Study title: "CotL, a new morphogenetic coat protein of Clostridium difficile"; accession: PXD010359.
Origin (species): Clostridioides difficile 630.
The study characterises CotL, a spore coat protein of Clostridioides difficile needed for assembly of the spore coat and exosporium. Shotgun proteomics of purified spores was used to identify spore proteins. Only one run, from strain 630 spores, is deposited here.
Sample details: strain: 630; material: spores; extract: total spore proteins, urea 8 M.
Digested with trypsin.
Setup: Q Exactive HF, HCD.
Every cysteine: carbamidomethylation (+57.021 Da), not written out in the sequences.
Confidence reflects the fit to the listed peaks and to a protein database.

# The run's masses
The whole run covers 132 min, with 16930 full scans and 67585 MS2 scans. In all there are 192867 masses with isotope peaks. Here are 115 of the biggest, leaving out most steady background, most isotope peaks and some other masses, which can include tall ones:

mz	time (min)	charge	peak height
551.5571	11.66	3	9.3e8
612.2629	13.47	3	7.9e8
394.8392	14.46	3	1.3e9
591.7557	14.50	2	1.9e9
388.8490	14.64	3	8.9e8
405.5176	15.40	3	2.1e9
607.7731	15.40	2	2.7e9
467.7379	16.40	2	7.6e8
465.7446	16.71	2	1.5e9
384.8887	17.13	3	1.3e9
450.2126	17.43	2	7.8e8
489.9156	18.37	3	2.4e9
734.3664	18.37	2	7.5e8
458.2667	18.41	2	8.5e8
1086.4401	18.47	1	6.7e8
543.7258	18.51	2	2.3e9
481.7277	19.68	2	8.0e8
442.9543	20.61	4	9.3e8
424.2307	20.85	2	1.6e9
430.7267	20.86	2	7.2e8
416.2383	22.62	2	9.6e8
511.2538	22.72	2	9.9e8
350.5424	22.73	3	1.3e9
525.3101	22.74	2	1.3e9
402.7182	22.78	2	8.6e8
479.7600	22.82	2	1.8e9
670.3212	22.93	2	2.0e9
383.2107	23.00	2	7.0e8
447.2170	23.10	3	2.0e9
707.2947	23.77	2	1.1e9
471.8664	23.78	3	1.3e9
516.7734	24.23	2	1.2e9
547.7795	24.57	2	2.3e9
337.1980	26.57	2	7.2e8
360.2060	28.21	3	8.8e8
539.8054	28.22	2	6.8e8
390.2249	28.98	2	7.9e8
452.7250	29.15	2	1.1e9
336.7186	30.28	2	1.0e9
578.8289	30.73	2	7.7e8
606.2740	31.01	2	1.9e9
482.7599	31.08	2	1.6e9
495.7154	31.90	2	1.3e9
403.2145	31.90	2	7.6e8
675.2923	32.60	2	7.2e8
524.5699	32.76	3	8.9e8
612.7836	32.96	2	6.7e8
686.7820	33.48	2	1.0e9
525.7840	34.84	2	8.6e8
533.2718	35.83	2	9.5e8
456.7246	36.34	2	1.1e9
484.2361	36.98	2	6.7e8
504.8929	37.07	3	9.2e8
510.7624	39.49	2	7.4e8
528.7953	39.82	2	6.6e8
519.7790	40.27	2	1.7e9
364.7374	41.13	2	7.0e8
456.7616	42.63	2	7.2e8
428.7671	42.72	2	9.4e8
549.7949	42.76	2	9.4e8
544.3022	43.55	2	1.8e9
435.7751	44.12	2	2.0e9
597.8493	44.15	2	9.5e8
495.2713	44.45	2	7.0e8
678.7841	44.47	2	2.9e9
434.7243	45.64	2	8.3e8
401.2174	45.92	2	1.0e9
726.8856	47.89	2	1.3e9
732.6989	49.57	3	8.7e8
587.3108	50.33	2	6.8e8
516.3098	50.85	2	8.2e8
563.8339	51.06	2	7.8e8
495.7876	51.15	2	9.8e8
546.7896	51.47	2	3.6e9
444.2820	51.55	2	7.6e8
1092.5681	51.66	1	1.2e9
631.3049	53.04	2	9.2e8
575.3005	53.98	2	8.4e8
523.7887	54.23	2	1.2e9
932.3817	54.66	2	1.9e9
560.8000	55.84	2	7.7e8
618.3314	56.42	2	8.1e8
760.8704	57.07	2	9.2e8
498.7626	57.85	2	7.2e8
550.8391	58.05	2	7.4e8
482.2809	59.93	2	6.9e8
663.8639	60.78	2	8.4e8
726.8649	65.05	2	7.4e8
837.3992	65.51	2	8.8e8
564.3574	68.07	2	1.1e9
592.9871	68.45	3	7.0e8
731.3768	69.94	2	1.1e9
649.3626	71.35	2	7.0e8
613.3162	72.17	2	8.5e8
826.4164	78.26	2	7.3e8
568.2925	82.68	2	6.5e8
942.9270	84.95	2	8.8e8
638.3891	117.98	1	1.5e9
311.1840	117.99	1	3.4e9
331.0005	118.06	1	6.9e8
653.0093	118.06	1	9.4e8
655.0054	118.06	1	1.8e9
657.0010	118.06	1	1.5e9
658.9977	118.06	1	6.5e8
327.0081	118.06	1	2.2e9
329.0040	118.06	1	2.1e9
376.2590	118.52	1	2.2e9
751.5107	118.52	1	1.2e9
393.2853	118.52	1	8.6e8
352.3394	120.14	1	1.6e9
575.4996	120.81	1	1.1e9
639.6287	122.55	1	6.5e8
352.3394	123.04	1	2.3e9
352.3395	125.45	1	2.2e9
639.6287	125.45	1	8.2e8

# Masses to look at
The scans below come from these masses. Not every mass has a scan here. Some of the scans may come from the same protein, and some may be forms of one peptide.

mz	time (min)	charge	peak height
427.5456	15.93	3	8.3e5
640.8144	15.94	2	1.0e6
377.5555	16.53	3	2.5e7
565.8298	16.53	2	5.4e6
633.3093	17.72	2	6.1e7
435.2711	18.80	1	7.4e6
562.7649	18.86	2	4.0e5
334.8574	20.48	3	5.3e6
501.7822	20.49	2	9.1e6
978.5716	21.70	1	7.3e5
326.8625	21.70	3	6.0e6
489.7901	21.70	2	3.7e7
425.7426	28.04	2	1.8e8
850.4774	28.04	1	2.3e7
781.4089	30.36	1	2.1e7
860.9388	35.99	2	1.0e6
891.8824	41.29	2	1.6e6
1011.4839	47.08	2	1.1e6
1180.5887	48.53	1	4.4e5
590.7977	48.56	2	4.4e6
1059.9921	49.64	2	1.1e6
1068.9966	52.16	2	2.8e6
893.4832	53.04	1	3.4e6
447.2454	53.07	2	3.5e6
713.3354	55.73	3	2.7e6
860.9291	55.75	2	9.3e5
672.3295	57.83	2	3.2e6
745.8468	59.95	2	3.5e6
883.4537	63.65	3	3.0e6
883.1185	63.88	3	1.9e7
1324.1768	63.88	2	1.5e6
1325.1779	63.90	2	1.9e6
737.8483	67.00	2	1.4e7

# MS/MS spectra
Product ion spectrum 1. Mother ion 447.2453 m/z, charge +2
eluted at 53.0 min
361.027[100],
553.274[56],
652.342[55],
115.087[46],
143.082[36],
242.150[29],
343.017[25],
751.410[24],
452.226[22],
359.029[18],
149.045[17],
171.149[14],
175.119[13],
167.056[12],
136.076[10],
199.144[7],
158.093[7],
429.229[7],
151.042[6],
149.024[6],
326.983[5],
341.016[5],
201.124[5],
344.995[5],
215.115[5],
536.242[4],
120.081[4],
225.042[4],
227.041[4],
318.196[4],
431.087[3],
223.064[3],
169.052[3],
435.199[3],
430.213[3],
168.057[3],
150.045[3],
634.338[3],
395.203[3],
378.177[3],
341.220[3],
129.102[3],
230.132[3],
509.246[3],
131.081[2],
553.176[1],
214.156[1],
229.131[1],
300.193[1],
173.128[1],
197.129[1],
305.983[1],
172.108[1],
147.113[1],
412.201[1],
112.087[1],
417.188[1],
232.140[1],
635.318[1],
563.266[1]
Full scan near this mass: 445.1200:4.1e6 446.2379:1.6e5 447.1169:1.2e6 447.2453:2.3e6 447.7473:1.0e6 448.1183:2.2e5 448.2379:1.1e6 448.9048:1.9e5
Explained peaks: 112.087 imm(R-NH3) | 115.087 a1 | 136.076 imm(Y) | 143.082 b1 | 158.093 y1-NH3 | 171.149 VV-CO internal | 173.128 VT-CO internal | 175.119 y1 | 199.144 VV internal | 201.124 VT internal | 214.156 a2 | 215.115 y2-NH3 | 232.140 y2 | 242.150 b2 | 300.193 VVT internal | 341.220 b3 | 378.177 y3-NH3 | 395.203 y3 | 435.199 y4-NH3 | 452.226 y4 | 536.242 y5-NH3 | 553.274 y5 | 634.338 y6-H2O | 635.318 y6-NH3 | 652.342 y6 | 751.410 y7
Potential peptides: {"[Carbamyl]-VVVTGYGR": "90%"}
Source protein: 2-hydroxyisocaproyl-CoA dehydratase activator (hadI, Q5U925)

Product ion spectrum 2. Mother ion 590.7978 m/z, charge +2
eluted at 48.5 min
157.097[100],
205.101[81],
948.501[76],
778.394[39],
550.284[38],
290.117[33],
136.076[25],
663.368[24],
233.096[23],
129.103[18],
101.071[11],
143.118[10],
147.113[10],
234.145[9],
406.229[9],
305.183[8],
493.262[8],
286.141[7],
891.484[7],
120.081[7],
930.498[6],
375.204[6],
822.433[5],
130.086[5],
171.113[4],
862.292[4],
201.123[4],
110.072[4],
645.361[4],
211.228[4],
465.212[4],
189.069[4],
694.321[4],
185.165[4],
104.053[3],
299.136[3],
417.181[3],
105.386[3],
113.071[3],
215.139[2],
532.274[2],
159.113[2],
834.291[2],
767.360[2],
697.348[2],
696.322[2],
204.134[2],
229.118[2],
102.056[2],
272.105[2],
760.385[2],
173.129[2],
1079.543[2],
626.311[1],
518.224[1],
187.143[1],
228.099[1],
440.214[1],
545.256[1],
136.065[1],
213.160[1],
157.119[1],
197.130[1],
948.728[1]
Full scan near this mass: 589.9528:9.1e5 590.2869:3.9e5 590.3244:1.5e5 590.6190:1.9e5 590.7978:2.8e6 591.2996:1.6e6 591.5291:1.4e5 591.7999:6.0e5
Explained peaks: 104.053 imm(M) | 129.103 y1-H2O | 130.086 y1-NH3 | 143.118 GL-CO internal | 147.113 y1 | 171.113 GL internal | 189.069 MG internal | 201.123 LD-CO internal | 205.101 a2 | 229.118 LD internal | 233.096 b2 | 234.145 y2 | 272.105 b3-H2O | 286.141 GLD internal | 290.117 b3 | 305.183 y3 | 406.229 y4 | 417.181 MGLD internal | 493.262 y5 | 518.224 b5 | 532.274 y6-H2O | 550.284 y6 | 645.361 y7-H2O | 663.368 y7 | 760.385 y8-H2O | 778.394 y8 | 891.484 y9 | 930.498 y10-H2O | 948.501 y10 | 1079.543 y11
Potential peptides: {"TMGLDIGSTASK": "99%"}
Source protein: 2-hydroxyisocaproyl-CoA dehydratase activator (hadI, Q5U925)

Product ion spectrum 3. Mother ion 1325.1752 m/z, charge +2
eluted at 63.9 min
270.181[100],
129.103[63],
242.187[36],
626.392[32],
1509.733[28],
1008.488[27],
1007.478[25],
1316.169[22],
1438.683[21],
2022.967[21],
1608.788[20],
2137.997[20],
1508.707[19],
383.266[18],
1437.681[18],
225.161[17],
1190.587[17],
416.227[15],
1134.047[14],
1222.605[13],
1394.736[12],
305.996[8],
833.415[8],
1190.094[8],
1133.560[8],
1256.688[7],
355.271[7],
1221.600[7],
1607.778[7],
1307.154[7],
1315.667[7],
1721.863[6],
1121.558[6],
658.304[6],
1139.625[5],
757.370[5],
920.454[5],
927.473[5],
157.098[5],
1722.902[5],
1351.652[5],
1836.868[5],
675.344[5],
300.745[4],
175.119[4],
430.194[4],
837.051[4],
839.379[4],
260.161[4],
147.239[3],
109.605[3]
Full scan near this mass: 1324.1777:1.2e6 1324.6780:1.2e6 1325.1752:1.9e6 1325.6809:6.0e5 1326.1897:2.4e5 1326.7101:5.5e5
Explained peaks: 129.103 a2 | 157.098 b2 | 175.119 y1 | 242.187 a3 | 270.181 b3 | 355.271 a4 | 383.266 b4 | 416.227 y4 | 430.194 KN[Deamidated]GE internal | 626.392 b6 | 675.344 y7 | 833.415 y9 | 920.454 y10 | 927.473 b9 | 1007.478 y11 | 1008.488 y11 isotope | 1139.625 b11 | 1221.600 y13 | 1222.605 y13 isotope | 1315.667 precursor-NH3(2+) | 1316.169 precursor-NH3(2+) isotope | 1437.681 y15 | 1438.683 y15 isotope | 1508.707 y16 | 1607.778 y17 | 1608.788 y17 isotope
Potential peptides: {"GVILKN[Deamidated]GEDIVASETISSGTGTTGPSR with an M+2 precursor": "90%"}
Source protein: 2-hydroxyisocaproyl-CoA dehydratase activator (hadI, Q5U925)

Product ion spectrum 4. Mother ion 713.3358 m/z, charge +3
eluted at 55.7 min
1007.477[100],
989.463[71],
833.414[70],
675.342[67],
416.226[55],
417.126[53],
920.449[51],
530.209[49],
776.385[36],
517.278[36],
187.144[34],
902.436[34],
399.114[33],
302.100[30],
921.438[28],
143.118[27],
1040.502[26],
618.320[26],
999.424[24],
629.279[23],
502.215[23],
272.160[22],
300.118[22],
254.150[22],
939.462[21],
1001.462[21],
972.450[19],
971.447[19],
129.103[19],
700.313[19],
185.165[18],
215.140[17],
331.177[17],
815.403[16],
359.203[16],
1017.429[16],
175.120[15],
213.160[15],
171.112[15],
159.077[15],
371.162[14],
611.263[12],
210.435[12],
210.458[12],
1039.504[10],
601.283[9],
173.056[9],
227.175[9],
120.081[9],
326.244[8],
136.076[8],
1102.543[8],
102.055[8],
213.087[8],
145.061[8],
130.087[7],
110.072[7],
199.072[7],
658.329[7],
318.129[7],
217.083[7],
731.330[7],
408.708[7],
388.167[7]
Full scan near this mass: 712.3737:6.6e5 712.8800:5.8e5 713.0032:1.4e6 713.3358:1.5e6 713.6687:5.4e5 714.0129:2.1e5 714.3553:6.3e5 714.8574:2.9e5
Explained peaks: 102.055 imm(E) | 143.118 VA-CO internal | 145.061 a2 | 159.077 AS internal | 171.112 VA internal | 173.056 b2 | 175.120 y1 | 185.165 IV-CO internal | 187.144 TI-CO internal | 199.072 SE-H2O internal | 213.160 IV internal | 215.140 TI internal | 217.083 SE internal | 300.118 SET-H2O internal | 302.100 b3 | 318.129 SET internal | 359.203 y3 | 399.114 b4-H2O | 416.226 y4 | 417.126 b4 | 502.215 a5 | 517.278 y5 | 530.209 b5 | 601.283 a6 | 611.263 b6-H2O | 618.320 y6 | 629.279 b6 | 675.342 y7 | 700.313 b7 | 776.385 y8 | 815.403 y9-H2O | 833.414 y9 | 902.436 y10-H2O | 920.449 y10 | 989.463 y11-H2O | 999.424 b10-H2O | 1007.477 y11 | 1017.429 b10 | 1102.543 y12-H2O
Potential peptides: {"N[Deamidated]GEDIVASETISSGTGTTGPSR with an M+1 precursor": "90%"}
Source protein: 2-hydroxyisocaproyl-CoA dehydratase activator (hadI, Q5U925)

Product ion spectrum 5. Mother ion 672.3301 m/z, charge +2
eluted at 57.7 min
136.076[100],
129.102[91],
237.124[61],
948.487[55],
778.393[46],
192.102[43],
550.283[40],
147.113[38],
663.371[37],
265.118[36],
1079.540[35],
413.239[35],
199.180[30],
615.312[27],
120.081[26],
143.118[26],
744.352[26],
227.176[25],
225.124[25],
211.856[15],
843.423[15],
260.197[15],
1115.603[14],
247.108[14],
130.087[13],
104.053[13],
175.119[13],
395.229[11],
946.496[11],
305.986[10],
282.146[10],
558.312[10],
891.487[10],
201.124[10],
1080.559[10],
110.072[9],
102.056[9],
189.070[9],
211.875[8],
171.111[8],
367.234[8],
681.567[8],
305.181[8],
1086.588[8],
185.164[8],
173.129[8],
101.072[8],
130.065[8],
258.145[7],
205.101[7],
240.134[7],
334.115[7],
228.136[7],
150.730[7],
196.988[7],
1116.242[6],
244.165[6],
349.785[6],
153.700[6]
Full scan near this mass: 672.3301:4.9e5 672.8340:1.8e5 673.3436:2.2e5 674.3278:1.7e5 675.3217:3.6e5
Relative to scan 2, the neutral mass is about 163.06 Da heavier. The peaks in common include scan 2's y1, y3, y6, y7, y8, y9, y10 and y11.
Explained peaks: 104.053 imm(M) | 129.102 y1-H2O | 130.087 y1-NH3 | 136.076 imm(Y) | 143.118 GL-CO internal | 147.113 y1 | 171.111 GL internal | 189.070 MG internal | 237.124 a2 | 240.134 IGS-H2O internal | 247.108 b2-H2O | 258.145 IGS internal | 265.118 b2 | 305.181 y3 | 550.283 y6 | 663.371 y7 | 778.393 y8 | 891.487 y9 | 948.487 y10 | 1079.540 y11
Potential peptides: {"YTMGLDIGSTASK": "99%"}
Source protein: 2-hydroxyisocaproyl-CoA dehydratase activator (hadI, Q5U925)

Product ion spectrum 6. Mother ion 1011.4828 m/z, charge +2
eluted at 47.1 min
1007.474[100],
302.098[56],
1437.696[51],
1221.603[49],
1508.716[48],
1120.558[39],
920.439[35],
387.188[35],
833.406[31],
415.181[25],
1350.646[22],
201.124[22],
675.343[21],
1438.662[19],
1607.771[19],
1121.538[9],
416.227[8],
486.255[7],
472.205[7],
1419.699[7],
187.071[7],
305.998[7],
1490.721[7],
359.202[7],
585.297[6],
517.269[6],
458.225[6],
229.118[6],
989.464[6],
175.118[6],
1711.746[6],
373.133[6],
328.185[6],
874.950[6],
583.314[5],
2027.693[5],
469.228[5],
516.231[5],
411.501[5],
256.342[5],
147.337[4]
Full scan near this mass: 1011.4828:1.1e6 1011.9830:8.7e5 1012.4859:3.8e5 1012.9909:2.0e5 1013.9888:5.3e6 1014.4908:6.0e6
Explained peaks: 175.118 y1 | 187.071 b2 | 201.124 IS internal | 229.118 DI internal | 302.098 b3 | 328.185 DIV internal | 359.202 y3 | 387.188 a4 | 415.181 b4 | 416.227 y4 | 517.269 y5 | 675.343 y7 | 833.406 y9 | 920.439 y10 | 989.464 y11-H2O | 1007.474 y11 | 1120.558 y12 | 1221.603 y13 | 1350.646 y14 | 1508.716 y16 | 1607.771 y17
Potential peptides: {"GEDIVASETISSGTGTTGPSR": "99%"}
Source protein: 2-hydroxyisocaproyl-CoA dehydratase activator (hadI, Q5U925)

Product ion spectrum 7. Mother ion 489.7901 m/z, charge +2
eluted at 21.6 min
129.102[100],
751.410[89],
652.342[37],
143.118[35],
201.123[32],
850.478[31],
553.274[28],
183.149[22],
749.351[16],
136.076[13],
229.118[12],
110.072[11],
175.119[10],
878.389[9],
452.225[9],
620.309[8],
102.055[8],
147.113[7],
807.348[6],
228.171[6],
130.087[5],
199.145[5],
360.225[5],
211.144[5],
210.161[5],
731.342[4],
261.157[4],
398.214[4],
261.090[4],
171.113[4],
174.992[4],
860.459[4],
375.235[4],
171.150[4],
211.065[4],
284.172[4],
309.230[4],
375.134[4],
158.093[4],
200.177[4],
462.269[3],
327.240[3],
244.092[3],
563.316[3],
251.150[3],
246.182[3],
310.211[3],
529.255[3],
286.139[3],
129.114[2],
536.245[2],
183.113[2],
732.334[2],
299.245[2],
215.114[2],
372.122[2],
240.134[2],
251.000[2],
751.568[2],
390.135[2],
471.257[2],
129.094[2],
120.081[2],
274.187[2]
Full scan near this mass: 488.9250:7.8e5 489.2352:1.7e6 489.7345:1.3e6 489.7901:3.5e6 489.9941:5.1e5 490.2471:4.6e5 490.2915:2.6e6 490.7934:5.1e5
Against scan 1, this peptide measures about 85.09 Da heavier. Shared peaks include scan 1's y1, y4, y5, y6 and y7. Moved by the same mass: scan 1's b1 to 228.171 (b2 here), b2 to 327.240 (b3 here).
Explained peaks: 129.114 imm(R) | 136.076 imm(Y) | 158.093 y1-NH3 | 171.150 VV-CO internal | 175.119 y1 | 183.113 VT-H2O internal | 199.145 VV internal | 200.177 a2 | 201.123 VT internal | 210.161 b2-H2O | 211.144 b2-NH3 | 215.114 y2-NH3 | 228.171 b2 | 299.245 a3 | 309.230 b3-H2O | 310.211 b3-NH3 | 327.240 b3 | 452.225 y4 | 536.245 y5-NH3 | 553.274 y5 | 652.342 y6 | 751.410 y7 | 850.478 y8
Potential peptides: {"KVVVTGYGR": "99%"}
Source protein: 2-hydroxyisocaproyl-CoA dehydratase activator (hadI, Q5U925)

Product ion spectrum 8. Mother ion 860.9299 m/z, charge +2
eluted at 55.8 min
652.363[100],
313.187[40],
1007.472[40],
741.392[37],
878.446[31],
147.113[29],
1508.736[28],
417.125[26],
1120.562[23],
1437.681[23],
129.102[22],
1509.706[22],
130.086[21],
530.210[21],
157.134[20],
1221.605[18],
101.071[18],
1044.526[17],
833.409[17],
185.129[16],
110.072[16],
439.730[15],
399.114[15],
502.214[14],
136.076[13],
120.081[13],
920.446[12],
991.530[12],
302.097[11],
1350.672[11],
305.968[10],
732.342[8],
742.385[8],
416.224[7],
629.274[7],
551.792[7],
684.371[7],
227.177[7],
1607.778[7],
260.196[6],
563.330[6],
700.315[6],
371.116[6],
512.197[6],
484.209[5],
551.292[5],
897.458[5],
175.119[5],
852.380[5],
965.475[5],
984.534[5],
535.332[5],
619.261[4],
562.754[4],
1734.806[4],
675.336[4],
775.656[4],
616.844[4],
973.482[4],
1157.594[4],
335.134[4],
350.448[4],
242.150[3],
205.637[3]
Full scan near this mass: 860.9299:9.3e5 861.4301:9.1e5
Relative to scan 6, the neutral mass is about 301.11 Da lighter. The peaks in common include that scan's y9, y10, y11, y12, y13, y14, y16 and y17.
Explained peaks: 175.119 y1 | 416.224 y4 | 675.336 y7 | 833.409 y9 | 920.446 y10 | 1007.472 y11 | 1120.562 y12 | 1221.605 y13 | 1350.672 y14 | 1437.681 y15 | 1508.736 y16 | 1607.778 y17
Potential peptides: {"IVASETISSGTGTTGPSR": "90%"}
Source protein: 2-hydroxyisocaproyl-CoA dehydratase activator (hadI, Q5U925)

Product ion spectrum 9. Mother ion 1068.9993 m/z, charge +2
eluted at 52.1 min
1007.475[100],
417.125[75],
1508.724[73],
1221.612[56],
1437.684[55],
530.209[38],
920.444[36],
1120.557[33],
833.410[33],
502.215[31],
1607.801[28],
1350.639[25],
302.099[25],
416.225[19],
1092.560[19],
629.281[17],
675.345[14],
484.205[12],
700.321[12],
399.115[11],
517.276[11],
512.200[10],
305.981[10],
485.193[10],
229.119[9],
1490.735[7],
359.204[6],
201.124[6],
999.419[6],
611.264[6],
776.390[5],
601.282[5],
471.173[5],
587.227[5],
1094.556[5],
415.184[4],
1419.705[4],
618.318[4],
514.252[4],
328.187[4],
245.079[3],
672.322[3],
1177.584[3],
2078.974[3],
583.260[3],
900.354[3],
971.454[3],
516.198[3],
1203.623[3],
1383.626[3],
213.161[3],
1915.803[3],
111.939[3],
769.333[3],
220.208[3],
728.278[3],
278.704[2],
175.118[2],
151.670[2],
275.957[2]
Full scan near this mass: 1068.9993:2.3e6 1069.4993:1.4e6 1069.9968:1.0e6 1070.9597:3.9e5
Compared with scan 6, the neutral mass is about 115.03 Da heavier. Recurring here: scan 6's y9, y10, y11, y12, y13, y14, y16 and y17. Moved by the same mass: that scan's b2 to 302.099 (b3 here), b3 to 417.125 (b4 here), b4 to 530.209 (b5 here).
Explained peaks: 175.118 y1 | 201.124 IS internal | 213.161 IV internal | 229.119 DI internal | 245.079 ED internal | 302.099 b3 | 328.187 DIV internal | 359.204 y3 | 399.115 b4-H2O | 415.184 GEDI internal | 416.225 y4 | 417.125 b4 | 502.215 a5 | 512.200 b5-H2O | 517.276 y5 | 530.209 b5 | 601.282 a6 | 611.264 b6-H2O | 618.318 y6 | 629.281 b6 | 672.322 a7 | 675.345 y7 | 700.321 b7 | 769.333 b8-H2O | 776.390 y8 | 833.410 y9 | 920.444 y10 | 999.419 b10-H2O | 1007.475 y11 | 1120.557 y12 | 1221.612 y13 | 1350.639 y14 | 1437.684 y15 | 1508.724 y16 | 1607.801 y17
Potential peptides: {"N[Deamidated]GEDIVASETISSGTGTTGPSR": "99%"}
Source protein: 2-hydroxyisocaproyl-CoA dehydratase activator (hadI, Q5U925)

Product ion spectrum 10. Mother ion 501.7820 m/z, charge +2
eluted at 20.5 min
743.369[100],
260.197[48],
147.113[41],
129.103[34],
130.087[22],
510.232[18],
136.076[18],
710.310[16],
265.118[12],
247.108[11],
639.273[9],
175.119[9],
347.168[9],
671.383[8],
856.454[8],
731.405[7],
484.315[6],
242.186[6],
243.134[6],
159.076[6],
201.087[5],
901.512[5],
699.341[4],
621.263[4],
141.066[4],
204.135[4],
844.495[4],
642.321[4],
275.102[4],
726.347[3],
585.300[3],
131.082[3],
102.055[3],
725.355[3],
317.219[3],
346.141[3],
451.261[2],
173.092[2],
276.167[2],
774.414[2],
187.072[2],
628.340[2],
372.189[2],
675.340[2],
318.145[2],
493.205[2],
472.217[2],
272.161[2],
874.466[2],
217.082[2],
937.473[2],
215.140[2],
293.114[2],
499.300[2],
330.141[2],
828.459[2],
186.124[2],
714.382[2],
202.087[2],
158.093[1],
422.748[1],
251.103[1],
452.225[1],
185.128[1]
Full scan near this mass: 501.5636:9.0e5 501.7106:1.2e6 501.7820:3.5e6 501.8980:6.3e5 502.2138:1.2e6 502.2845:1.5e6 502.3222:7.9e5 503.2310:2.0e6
Explained peaks: 102.055 imm(E) | 129.103 y1-H2O | 130.087 y1-NH3 | 131.082 a2 | 141.066 b2-H2O | 147.113 y1 | 159.076 b2 | 185.128 LA internal | 242.186 y2-H2O | 260.197 y2 | 272.161 b3 | 372.189 b7(2+) | 422.748 y7(2+) | 451.261 y8(2+) | 472.217 ARED internal | 499.300 b5 | 628.340 b6 | 714.382 y6-NH3 | 725.355 b7-H2O | 726.347 b7-NH3 | 731.405 y6 | 743.369 b7 | 828.459 a8 | 844.495 y7 | 856.454 b8 | 901.512 y8
Potential peptides: {"TGLAREDIK": "99%"}
Source protein: 2-hydroxyisocaproyl-CoA dehydratase activator (hadI, Q5U925)

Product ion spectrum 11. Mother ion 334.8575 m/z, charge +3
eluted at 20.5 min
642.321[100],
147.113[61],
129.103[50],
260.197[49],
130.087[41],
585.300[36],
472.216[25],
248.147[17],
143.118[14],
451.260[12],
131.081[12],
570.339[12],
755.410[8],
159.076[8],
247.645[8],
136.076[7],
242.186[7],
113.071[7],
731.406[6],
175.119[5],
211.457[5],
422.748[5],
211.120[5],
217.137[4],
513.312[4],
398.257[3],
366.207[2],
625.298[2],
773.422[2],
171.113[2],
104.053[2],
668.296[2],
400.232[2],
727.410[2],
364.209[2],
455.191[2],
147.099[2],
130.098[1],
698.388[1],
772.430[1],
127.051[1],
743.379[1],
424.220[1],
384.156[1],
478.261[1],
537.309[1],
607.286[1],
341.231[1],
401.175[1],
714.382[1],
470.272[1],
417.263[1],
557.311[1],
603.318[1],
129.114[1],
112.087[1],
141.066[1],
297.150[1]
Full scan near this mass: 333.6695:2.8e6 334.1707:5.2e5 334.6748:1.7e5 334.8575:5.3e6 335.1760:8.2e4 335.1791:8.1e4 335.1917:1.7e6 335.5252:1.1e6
The same neutral mass as scan 10, at another charge and at about the same time. Recurring here: scan 10's b2, y1, y2, y6, y7(2+) and y8(2+).
Explained peaks: 112.087 imm(R-NH3) | 129.103 y1-H2O | 129.114 imm(R) | 130.087 y1-NH3 | 131.081 a2 | 141.066 b2-H2O | 147.113 y1 | 159.076 b2 | 242.186 y2-H2O | 260.197 y2 | 341.231 LAR internal | 366.207 y6(2+) | 422.748 y7(2+) | 451.260 y8(2+) | 470.272 LARE internal | 472.216 ARED internal | 714.382 y6-NH3 | 731.406 y6
Potential peptides: {"TGLAREDIK": "99%"}
Source protein: 2-hydroxyisocaproyl-CoA dehydratase activator (hadI, Q5U925)

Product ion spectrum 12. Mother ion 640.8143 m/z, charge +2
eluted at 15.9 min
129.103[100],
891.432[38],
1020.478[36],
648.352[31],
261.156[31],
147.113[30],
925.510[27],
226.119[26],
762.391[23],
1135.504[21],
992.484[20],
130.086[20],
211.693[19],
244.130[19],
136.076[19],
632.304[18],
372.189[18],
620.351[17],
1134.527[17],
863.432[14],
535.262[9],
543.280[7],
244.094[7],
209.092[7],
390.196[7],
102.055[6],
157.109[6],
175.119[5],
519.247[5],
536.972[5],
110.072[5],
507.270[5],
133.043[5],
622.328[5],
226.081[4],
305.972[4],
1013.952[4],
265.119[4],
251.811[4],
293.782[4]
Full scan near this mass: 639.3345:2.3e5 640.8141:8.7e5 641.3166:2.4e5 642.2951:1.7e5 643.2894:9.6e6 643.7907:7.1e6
Explained peaks: 102.055 imm(E) | 129.103 y1-H2O | 130.086 y1-NH3 | 136.076 imm(Y) | 147.113 y1 | 226.081 NE-H2O internal | 244.094 NE internal | 244.130 y2-NH3 | 261.156 y2 | 372.189 y3-H2O | 390.196 y3 | 507.270 a4 | 519.247 y4 | 535.262 b4 | 620.351 a5 | 632.304 precursor-NH3(2+) | 648.352 b5 | 762.391 b6 | 891.432 b7 | 992.484 a8 | 1020.478 b8 | 1134.527 b9
Potential peptides: {"RSQYINEENK": "99%"}
Source protein: Stage 0 sporulation protein A homolog (spaR, Q188S4)

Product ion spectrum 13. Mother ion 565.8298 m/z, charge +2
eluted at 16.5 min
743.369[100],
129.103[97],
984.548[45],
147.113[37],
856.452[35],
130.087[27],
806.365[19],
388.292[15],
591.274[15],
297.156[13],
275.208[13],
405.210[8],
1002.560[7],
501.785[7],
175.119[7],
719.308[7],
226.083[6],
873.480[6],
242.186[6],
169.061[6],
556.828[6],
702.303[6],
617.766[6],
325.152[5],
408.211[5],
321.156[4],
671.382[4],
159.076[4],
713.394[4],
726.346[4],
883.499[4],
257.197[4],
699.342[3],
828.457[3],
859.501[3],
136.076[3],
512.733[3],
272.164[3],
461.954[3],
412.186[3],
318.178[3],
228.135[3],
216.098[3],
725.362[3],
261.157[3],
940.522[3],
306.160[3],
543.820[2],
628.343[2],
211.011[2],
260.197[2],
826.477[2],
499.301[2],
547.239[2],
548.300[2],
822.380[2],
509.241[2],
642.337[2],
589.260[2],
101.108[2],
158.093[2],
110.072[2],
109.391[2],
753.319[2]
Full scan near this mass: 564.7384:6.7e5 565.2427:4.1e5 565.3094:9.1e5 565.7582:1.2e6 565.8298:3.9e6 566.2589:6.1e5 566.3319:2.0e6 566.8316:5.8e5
Relative to scan 11, this peptide measures about 128.09 Da heavier. Shared peaks include that scan's b2 and y1. Moved by the same mass: scan 11's y2 to 388.292 (y3 here), y6 to 859.501 (y7 here).
Explained peaks: 101.108 imm(K) | 129.103 y1-H2O | 130.087 y1-NH3 | 147.113 y1 | 159.076 b2 | 242.186 IK internal | 257.197 y2-H2O | 272.164 b3 | 275.208 y2 | 306.160 b6-NH3(2+) | 388.292 y3 | 499.301 b5 | 556.828 precursor-H2O(2+) | 628.343 b6 | 725.362 b7-H2O | 726.346 b7-NH3 | 743.369 b7 | 828.457 a8 | 856.452 b8 | 859.501 y7 | 984.548 b9
Potential peptides: {"TGLAREDIKK": "99%"}
Source protein: 2-hydroxyisocaproyl-CoA dehydratase activator (hadI, Q5U925)

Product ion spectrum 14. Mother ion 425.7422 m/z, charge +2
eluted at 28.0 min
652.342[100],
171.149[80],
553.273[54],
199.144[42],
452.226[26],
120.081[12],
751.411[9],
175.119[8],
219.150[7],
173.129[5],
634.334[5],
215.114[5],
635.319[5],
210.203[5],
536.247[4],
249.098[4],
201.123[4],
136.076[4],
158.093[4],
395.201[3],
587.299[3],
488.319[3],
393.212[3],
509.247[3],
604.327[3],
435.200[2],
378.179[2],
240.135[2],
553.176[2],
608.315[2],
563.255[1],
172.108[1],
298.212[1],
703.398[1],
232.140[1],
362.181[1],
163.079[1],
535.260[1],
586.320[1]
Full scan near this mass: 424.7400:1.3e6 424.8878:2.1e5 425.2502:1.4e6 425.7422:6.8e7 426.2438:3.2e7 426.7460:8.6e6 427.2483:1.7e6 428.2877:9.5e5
Compared with scan 1, this peptide measures about 43.01 Da lighter. Recurring here: that scan's y1, y2, y3, y4, y5, y6 and y7. Moved by the same mass: that scan's b2 to 199.144, b3 to 298.212.
Explained peaks: 136.076 imm(Y) | 158.093 y1-NH3 | 171.149 a2 | 173.129 VT-CO internal | 175.119 y1 | 199.144 b2 | 201.123 VT internal | 215.114 y2-NH3 | 232.140 y2 | 298.212 b3 | 378.179 y3-NH3 | 395.201 y3 | 435.200 y4-NH3 | 452.226 y4 | 535.260 y5-H2O | 536.247 y5-NH3 | 553.273 y5 | 634.334 y6-H2O | 635.319 y6-NH3 | 652.342 y6 | 751.411 y7
Potential peptides: {"VVVTGYGR": "99%"}
Source protein: 2-hydroxyisocaproyl-CoA dehydratase activator (hadI, Q5U925)

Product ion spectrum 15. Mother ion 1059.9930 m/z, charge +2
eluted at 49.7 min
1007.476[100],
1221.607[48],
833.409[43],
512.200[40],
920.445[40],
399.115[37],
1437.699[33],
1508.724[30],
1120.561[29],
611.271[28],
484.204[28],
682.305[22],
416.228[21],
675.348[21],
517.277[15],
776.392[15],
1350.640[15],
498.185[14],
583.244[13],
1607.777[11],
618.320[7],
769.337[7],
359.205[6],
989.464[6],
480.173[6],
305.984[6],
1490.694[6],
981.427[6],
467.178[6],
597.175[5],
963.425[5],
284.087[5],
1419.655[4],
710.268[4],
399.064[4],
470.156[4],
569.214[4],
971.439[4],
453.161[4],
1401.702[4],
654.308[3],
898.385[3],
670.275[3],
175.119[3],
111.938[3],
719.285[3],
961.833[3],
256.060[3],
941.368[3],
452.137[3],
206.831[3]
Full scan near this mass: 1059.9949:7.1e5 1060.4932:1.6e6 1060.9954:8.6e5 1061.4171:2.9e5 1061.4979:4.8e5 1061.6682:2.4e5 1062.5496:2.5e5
Against scan 9, this peptide measures about 18.01 Da lighter. The peaks in common include scan 9's y10, y11, y12, y13, y14, y15, y16 and y17. Shifted by that mass: that scan's b3 to 284.087, b4 to 399.115, b5 to 512.200, b6 to 611.271, b7 to 682.305.
Explained peaks: 175.119 y1 | 284.087 b3 | 359.205 y3 | 399.115 b4 | 416.228 y4 | 484.204 a5 | 512.200 b5 | 517.277 y5 | 611.271 b6 | 618.320 y6 | 654.308 a7 | 675.348 y7 | 682.305 b7 | 769.337 b8 | 776.392 y8 | 833.409 y9 | 898.385 b9 | 920.445 y10 | 981.427 b10-H2O | 989.464 y11-H2O | 1007.476 y11 | 1120.561 y12 | 1221.607 y13 | 1350.640 y14 | 1419.655 y15-H2O | 1437.699 y15 | 1490.694 y16-H2O | 1508.724 y16 | 1607.777 y17
Potential peptides: {"N[Ammonia-loss]GEDIVASETISSGTGTTGPSR": "70%", "other": "30%"}
Source protein: 2-hydroxyisocaproyl-CoA dehydratase activator (hadI, Q5U925), if the peptide is right

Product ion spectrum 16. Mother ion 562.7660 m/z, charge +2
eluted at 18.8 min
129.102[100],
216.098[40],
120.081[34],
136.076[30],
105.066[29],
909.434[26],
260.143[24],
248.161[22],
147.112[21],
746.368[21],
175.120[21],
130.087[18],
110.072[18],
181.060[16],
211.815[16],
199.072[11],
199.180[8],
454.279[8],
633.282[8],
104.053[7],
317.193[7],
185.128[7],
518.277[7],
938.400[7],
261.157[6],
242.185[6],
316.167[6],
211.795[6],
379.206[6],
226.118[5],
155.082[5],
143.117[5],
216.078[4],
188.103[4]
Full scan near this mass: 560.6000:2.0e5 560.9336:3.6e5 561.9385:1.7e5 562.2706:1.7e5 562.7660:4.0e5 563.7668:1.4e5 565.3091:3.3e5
Explained peaks: 129.102 y1-H2O | 130.087 y1-NH3 | 136.076 imm(Y) | 147.112 y1 | 188.103 a2 | 199.072 b2-NH3 | 216.098 b2 | 261.157 y2 | 633.282 y5 | 746.368 y6 | 909.434 y7
Potential peptides: {"SQYINEENK": "95%"}
Source protein: Stage 0 sporulation protein A homolog (spaR, Q188S4)

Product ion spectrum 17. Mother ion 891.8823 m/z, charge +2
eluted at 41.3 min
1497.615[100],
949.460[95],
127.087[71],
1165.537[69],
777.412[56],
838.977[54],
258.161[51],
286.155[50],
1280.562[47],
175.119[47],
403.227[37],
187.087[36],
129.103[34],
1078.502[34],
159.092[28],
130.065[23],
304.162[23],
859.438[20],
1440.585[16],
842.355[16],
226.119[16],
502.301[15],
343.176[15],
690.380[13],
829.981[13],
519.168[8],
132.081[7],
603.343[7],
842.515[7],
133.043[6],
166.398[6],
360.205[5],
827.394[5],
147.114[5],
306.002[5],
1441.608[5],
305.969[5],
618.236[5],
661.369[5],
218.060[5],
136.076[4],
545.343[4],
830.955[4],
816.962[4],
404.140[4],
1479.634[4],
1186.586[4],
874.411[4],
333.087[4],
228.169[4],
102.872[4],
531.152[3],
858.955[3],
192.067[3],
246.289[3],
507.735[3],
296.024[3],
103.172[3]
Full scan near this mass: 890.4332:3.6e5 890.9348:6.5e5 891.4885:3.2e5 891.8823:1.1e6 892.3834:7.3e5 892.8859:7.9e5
Explained peaks: 133.043 imm(C(cam)) | 159.092 imm(W) | 175.119 y1 | 218.060 GC internal | 258.161 a2 | 286.155 b2 | 304.162 y2 | 333.087 GCD internal | 343.176 b3 | 403.227 y3 | 404.140 WGC internal | 502.301 y4 | 519.168 WGCD internal | 603.343 y5 | 618.236 b5 | 690.380 y6 | 777.412 y7 | 842.355 y15(2+) | 949.460 y9 | 1078.502 y10 | 1165.537 y11 | 1280.562 y12 | 1440.585 y13 | 1497.615 y14
Potential peptides: {"VWGCDSEGDSSTVVER": "99%"}
Source protein: Stage 0 sporulation protein A homolog (spaR, Q188S4)

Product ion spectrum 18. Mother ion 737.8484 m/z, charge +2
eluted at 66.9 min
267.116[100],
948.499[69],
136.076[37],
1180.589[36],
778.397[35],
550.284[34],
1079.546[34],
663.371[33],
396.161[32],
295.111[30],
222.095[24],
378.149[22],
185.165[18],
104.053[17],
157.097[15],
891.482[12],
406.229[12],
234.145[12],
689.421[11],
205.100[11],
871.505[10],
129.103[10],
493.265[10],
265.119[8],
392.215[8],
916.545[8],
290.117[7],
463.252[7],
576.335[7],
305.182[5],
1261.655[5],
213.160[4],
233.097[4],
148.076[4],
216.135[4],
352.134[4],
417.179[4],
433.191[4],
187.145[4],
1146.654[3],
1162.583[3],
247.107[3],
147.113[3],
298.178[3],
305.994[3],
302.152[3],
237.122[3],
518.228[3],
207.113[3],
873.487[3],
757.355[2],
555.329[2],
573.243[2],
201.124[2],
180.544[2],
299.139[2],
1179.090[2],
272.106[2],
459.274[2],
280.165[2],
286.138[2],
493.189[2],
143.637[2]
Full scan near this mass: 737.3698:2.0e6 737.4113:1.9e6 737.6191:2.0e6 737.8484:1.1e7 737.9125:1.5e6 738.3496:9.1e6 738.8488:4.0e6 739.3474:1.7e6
Compared with scan 5, the neutral mass is about 131.04 Da heavier. The peaks in common include that scan's y1, y3, y6, y7, y8, y9, y10 and y11. Moved by the same mass: scan 5's b2 to 396.161 (b3 here).
Explained peaks: 104.053 imm(M) | 129.103 y1-H2O | 136.076 imm(Y) | 147.113 y1 | 205.100 TM-CO internal | 216.135 y2-H2O | 233.097 TM internal | 234.145 y2 | 237.122 YT-CO internal | 247.107 YT-H2O internal | 265.119 YT internal | 267.116 a2 | 272.106 TMG-H2O internal | 286.138 GLD internal | 290.117 TMG internal | 295.111 b2 | 302.152 MGL internal | 305.182 y3 | 378.149 b3-H2O | 396.161 b3 | 406.229 y4 | 417.179 MGLD internal | 493.265 y5 | 550.284 y6 | 663.371 y7 | 778.397 y8 | 891.482 y9 | 948.499 y10 | 1079.546 y11 | 1162.583 y12-H2O | 1180.589 y12
Potential peptides: {"MYTMGLDIGSTASK": "99%"}
Source protein: 2-hydroxyisocaproyl-CoA dehydratase activator (hadI, Q5U925)

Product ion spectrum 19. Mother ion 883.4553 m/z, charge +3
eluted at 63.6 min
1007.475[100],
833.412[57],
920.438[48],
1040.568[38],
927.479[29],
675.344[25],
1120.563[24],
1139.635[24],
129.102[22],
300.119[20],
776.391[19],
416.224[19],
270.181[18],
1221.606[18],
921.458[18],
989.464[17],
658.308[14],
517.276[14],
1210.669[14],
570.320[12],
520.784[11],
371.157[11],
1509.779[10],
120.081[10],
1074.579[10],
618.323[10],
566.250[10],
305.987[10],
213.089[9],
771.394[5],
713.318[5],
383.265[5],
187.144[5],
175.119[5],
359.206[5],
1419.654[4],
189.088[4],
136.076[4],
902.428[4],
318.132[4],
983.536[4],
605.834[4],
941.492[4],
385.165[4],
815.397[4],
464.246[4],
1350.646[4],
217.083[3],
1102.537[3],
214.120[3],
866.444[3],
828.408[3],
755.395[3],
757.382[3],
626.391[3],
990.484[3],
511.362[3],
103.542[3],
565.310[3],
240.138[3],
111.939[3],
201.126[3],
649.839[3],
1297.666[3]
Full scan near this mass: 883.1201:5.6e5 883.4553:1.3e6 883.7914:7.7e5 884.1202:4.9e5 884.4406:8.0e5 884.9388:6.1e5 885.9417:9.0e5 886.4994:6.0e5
Explained peaks: 129.102 a2 | 175.119 y1 | 189.088 SE-CO internal | 201.126 IS internal | 217.083 SE internal | 270.181 b3 | 300.119 SET-H2O internal | 318.132 SET internal | 359.206 y3 | 383.265 b4 | 416.224 y4 | 464.246 b9(2+) | 511.362 b5 | 517.276 y5 | 520.784 b10(2+) | 570.320 b11(2+) | 605.834 b12(2+) | 618.323 y6 | 626.391 b6 | 658.308 y7-NH3 | 675.344 y7 | 755.395 b15-H2O(2+) | 776.391 y8 | 815.397 y9-H2O | 833.412 y9 | 902.428 y10-H2O | 920.438 y10 | 927.479 b9 | 989.464 y11-H2O | 1007.475 y11 | 1040.568 b10 | 1102.537 y12-H2O | 1120.563 y12 | 1139.635 b11 | 1210.669 b12 | 1221.606 y13 | 1350.646 y14 | 1419.654 y15-H2O | 1509.779 b15-H2O
Potential peptides: {"GVILKN[Deamidated]GEDIVASETISSGTGTTGPSR with an M+1 precursor": "90%"}
Source protein: 2-hydroxyisocaproyl-CoA dehydratase activator (hadI, Q5U925)

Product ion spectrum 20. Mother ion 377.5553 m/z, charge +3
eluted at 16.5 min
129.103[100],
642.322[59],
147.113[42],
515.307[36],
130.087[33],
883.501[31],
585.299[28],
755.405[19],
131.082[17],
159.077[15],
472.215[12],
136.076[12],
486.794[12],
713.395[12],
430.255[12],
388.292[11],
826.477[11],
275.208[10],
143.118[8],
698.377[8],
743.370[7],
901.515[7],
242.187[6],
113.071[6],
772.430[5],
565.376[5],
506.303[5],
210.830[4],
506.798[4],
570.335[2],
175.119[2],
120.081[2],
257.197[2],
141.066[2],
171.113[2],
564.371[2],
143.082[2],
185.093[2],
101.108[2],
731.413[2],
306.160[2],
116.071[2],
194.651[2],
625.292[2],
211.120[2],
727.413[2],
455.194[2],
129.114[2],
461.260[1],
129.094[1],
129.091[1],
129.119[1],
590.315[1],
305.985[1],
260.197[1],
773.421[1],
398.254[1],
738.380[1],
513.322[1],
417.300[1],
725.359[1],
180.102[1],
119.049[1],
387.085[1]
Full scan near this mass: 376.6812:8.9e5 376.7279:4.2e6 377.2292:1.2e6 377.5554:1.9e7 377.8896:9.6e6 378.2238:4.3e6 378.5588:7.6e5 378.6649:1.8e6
The same neutral mass as scan 13, at another charge and at about the same time. The peaks in common include that scan's b2, b7, y1, y2 and y3.
Explained peaks: 101.108 imm(K) | 129.103 y1-H2O | 129.114 imm(R) | 130.087 y1-NH3 | 131.082 a2 | 141.066 b2-H2O | 147.113 y1 | 159.077 b2 | 194.651 y3(2+) | 257.197 y2-H2O | 275.208 y2 | 306.160 b6-NH3(2+) | 388.292 y3 | 398.254 GLAR internal | 430.255 y7(2+) | 472.215 ARED internal | 486.794 y8(2+) | 506.303 y9-H2O(2+) | 506.798 y9-NH3(2+) | 515.307 y9(2+) | 725.359 b7-H2O | 743.370 b7
Potential peptides: {"TGLAREDIKK": "99%"}
Source protein: 2-hydroxyisocaproyl-CoA dehydratase activator (hadI, Q5U925)

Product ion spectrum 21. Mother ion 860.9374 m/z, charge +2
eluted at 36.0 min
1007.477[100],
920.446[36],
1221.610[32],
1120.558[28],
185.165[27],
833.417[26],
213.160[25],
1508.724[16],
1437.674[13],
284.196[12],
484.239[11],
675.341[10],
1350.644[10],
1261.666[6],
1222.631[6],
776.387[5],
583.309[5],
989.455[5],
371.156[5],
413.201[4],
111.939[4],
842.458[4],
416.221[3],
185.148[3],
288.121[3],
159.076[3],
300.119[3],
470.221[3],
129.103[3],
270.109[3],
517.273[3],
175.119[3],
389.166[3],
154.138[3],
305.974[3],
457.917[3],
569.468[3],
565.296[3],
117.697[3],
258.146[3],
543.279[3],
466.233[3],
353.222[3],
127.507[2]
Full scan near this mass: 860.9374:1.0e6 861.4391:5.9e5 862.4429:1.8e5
The same precursor as scan 8, but 20 min earlier. Recurring here: scan 8's y9, y10, y11, y12, y13, y14, y15 and y16.
Explained peaks: 159.076 AS internal | 175.119 y1 | 185.165 a2 | 213.160 b2 | 258.146 VAS internal | 270.109 ASE-H2O internal | 284.196 b3 | 288.121 ASE internal | 353.222 b4-H2O | 389.166 ASET internal | 416.221 y4 | 517.273 y5 | 583.309 b6-H2O | 675.341 y7 | 776.387 y8 | 833.417 y9 | 920.446 y10 | 989.455 y11-H2O | 1007.477 y11 | 1120.558 y12 | 1221.610 y13 | 1350.644 y14 | 1437.674 y15 | 1508.724 y16
Potential peptides: {"IVASETISSGTGTTGPSR": "99%"}
Source protein: 2-hydroxyisocaproyl-CoA dehydratase activator (hadI, Q5U925)

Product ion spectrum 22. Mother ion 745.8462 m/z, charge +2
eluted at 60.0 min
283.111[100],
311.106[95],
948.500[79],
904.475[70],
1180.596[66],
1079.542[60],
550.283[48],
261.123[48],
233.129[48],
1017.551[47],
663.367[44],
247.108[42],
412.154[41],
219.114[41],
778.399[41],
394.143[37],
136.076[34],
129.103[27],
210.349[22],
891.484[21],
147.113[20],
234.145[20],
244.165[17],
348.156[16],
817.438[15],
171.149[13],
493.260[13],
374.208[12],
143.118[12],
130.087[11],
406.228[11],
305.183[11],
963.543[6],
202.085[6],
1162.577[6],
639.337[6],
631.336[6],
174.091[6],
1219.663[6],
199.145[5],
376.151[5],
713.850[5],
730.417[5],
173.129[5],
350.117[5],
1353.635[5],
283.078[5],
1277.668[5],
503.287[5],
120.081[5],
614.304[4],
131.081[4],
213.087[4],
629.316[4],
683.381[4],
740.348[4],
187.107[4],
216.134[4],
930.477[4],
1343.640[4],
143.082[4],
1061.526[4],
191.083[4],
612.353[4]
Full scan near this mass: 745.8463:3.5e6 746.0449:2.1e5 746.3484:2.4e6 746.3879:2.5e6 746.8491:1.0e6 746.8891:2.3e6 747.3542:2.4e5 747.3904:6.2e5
Against scan 18, the neutral mass is about 16.00 Da heavier. Recurring here: scan 18's y5, y6, y7, y8, y9, y10, y11 and y12. Moved by the same mass: that scan's b2 to 311.106, b3 to 412.154.
Explained peaks: 129.103 y1-H2O | 130.087 y1-NH3 | 136.076 imm(Y) | 147.113 y1 | 216.134 y2-H2O | 234.145 y2 | 247.108 b2-CH4SO | 283.111 a2 | 305.183 y3 | 311.106 b2 | 348.156 b3-CH4SO | 394.143 b3-H2O | 406.228 y4 | 412.154 b3 | 493.260 y5 | 550.283 y6 | 663.367 y7 | 713.850 precursor-CH4SO(2+) | 778.399 y8 | 891.484 y9 | 948.500 y10 | 1061.526 y11-H2O | 1079.542 y11 | 1162.577 y12-H2O | 1180.596 y12
Potential peptides: {"M[Oxidation]YTMGLDIGSTASK": "99%"}
Source protein: 2-hydroxyisocaproyl-CoA dehydratase activator (hadI, Q5U925)
Further peaks fit a co-eluting peptide: VDPYISSVQNLEK (2+), giving 503.287 y4 | 817.438 y7 | 904.475 y8 | 1277.668 y11

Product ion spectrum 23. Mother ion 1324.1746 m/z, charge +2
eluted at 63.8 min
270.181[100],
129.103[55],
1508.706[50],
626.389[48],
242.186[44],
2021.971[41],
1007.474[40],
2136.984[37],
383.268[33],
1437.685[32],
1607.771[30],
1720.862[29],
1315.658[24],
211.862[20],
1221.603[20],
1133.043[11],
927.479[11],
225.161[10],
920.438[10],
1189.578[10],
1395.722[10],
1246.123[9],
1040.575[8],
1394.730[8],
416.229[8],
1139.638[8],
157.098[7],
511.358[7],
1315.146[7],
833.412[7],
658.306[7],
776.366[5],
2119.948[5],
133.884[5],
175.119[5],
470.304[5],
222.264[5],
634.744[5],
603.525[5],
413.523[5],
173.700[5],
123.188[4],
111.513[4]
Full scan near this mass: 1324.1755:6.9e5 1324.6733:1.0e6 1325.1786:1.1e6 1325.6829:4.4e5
Relative to scan 9, the neutral mass is about 510.35 Da heavier. Shared peaks include scan 9's y4, y9, y10, y11, y13, y15, y16 and y17. Moved by the same mass: scan 9's b4 to 927.479 (b9 here), b5 to 1040.575 (b10 here), b6 to 1139.638 (b11 here).
Explained peaks: 129.103 a2 | 157.098 b2 | 175.119 y1 | 242.186 a3 | 270.181 b3 | 383.268 b4 | 416.229 y4 | 511.358 b5 | 626.389 b6 | 658.306 y7-NH3 | 833.412 y9 | 920.438 y10 | 927.479 b9 | 1007.474 y11 | 1040.575 b10 | 1133.043 y23(2+) | 1139.638 b11 | 1189.578 y24(2+) | 1221.603 y13 | 1246.123 y25(2+) | 1315.146 precursor-H2O(2+) | 1315.658 precursor-NH3(2+) | 1437.685 y15 | 1508.706 y16 | 1607.771 y17 | 1720.862 y18 | 2021.971 y21 | 2119.948 y22-NH3 | 2136.984 y22
Potential peptides: {"GVILKN[Deamidated]GEDIVASETISSGTGTTGPSR": "99%"}
Source protein: 2-hydroxyisocaproyl-CoA dehydratase activator (hadI, Q5U925)

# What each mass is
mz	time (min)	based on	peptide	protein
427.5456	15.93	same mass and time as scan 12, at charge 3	RSQYINEENK	spaR
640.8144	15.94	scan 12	RSQYINEENK	spaR
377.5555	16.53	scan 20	TGLAREDIKK	hadI
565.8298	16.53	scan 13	TGLAREDIKK	hadI
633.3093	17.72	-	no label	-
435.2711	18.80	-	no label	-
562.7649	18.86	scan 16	SQYINEENK	spaR
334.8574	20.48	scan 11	TGLAREDIK	hadI
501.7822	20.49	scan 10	TGLAREDIK	hadI
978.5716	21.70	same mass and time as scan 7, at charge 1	KVVVTGYGR	hadI
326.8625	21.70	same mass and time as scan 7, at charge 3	KVVVTGYGR	hadI
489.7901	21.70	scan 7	KVVVTGYGR	hadI
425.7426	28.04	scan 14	VVVTGYGR	hadI
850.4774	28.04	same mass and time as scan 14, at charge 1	VVVTGYGR	hadI
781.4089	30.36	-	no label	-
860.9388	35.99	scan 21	IVASETISSGTGTTGPSR	hadI
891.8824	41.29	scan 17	VWGCDSEGDSSTVVER	spaR
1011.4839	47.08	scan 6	GEDIVASETISSGTGTTGPSR	hadI
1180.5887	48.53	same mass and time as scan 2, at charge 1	TMGLDIGSTASK	hadI
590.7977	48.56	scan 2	TMGLDIGSTASK	hadI
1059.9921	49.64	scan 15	N[Ammonia-loss]GEDIVASETISSGTGTTGPSR (uncertain)	hadI, if the peptide is right
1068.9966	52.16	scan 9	N[Deamidated]GEDIVASETISSGTGTTGPSR	hadI
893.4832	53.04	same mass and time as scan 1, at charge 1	[Carbamyl]-VVVTGYGR	hadI
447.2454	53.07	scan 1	[Carbamyl]-VVVTGYGR	hadI
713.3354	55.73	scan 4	N[Deamidated]GEDIVASETISSGTGTTGPSR with an M+1 precursor	hadI
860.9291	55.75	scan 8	IVASETISSGTGTTGPSR	hadI
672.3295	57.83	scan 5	YTMGLDIGSTASK	hadI
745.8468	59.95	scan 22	M[Oxidation]YTMGLDIGSTASK	hadI
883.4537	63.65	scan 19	GVILKN[Deamidated]GEDIVASETISSGTGTTGPSR with an M+1 precursor	hadI
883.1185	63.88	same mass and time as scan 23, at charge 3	GVILKN[Deamidated]GEDIVASETISSGTGTTGPSR	hadI
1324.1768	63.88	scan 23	GVILKN[Deamidated]GEDIVASETISSGTGTTGPSR	hadI
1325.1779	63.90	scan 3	GVILKN[Deamidated]GEDIVASETISSGTGTTGPSR with an M+2 precursor	hadI
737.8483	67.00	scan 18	MYTMGLDIGSTASK	hadI

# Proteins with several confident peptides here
- Scans 1, 2, 3, 4, 5, 6, 7, 8, 9, 10, 11, 13, 14, 18, 19, 20, 21, 22 and 23: 11 peptides of 2-hydroxyisocaproyl-CoA dehydratase activator (hadI, Q5U925). These scans cover residues 1-41 and 50-67 of its 266 residues. Scan 15 may belong here too.
- Scans 12, 16 and 17: 3 peptides of Stage 0 sporulation protein A homolog (spaR, Q188S4). These scans cover residues 120-129 and 184-199 of its 230 residues.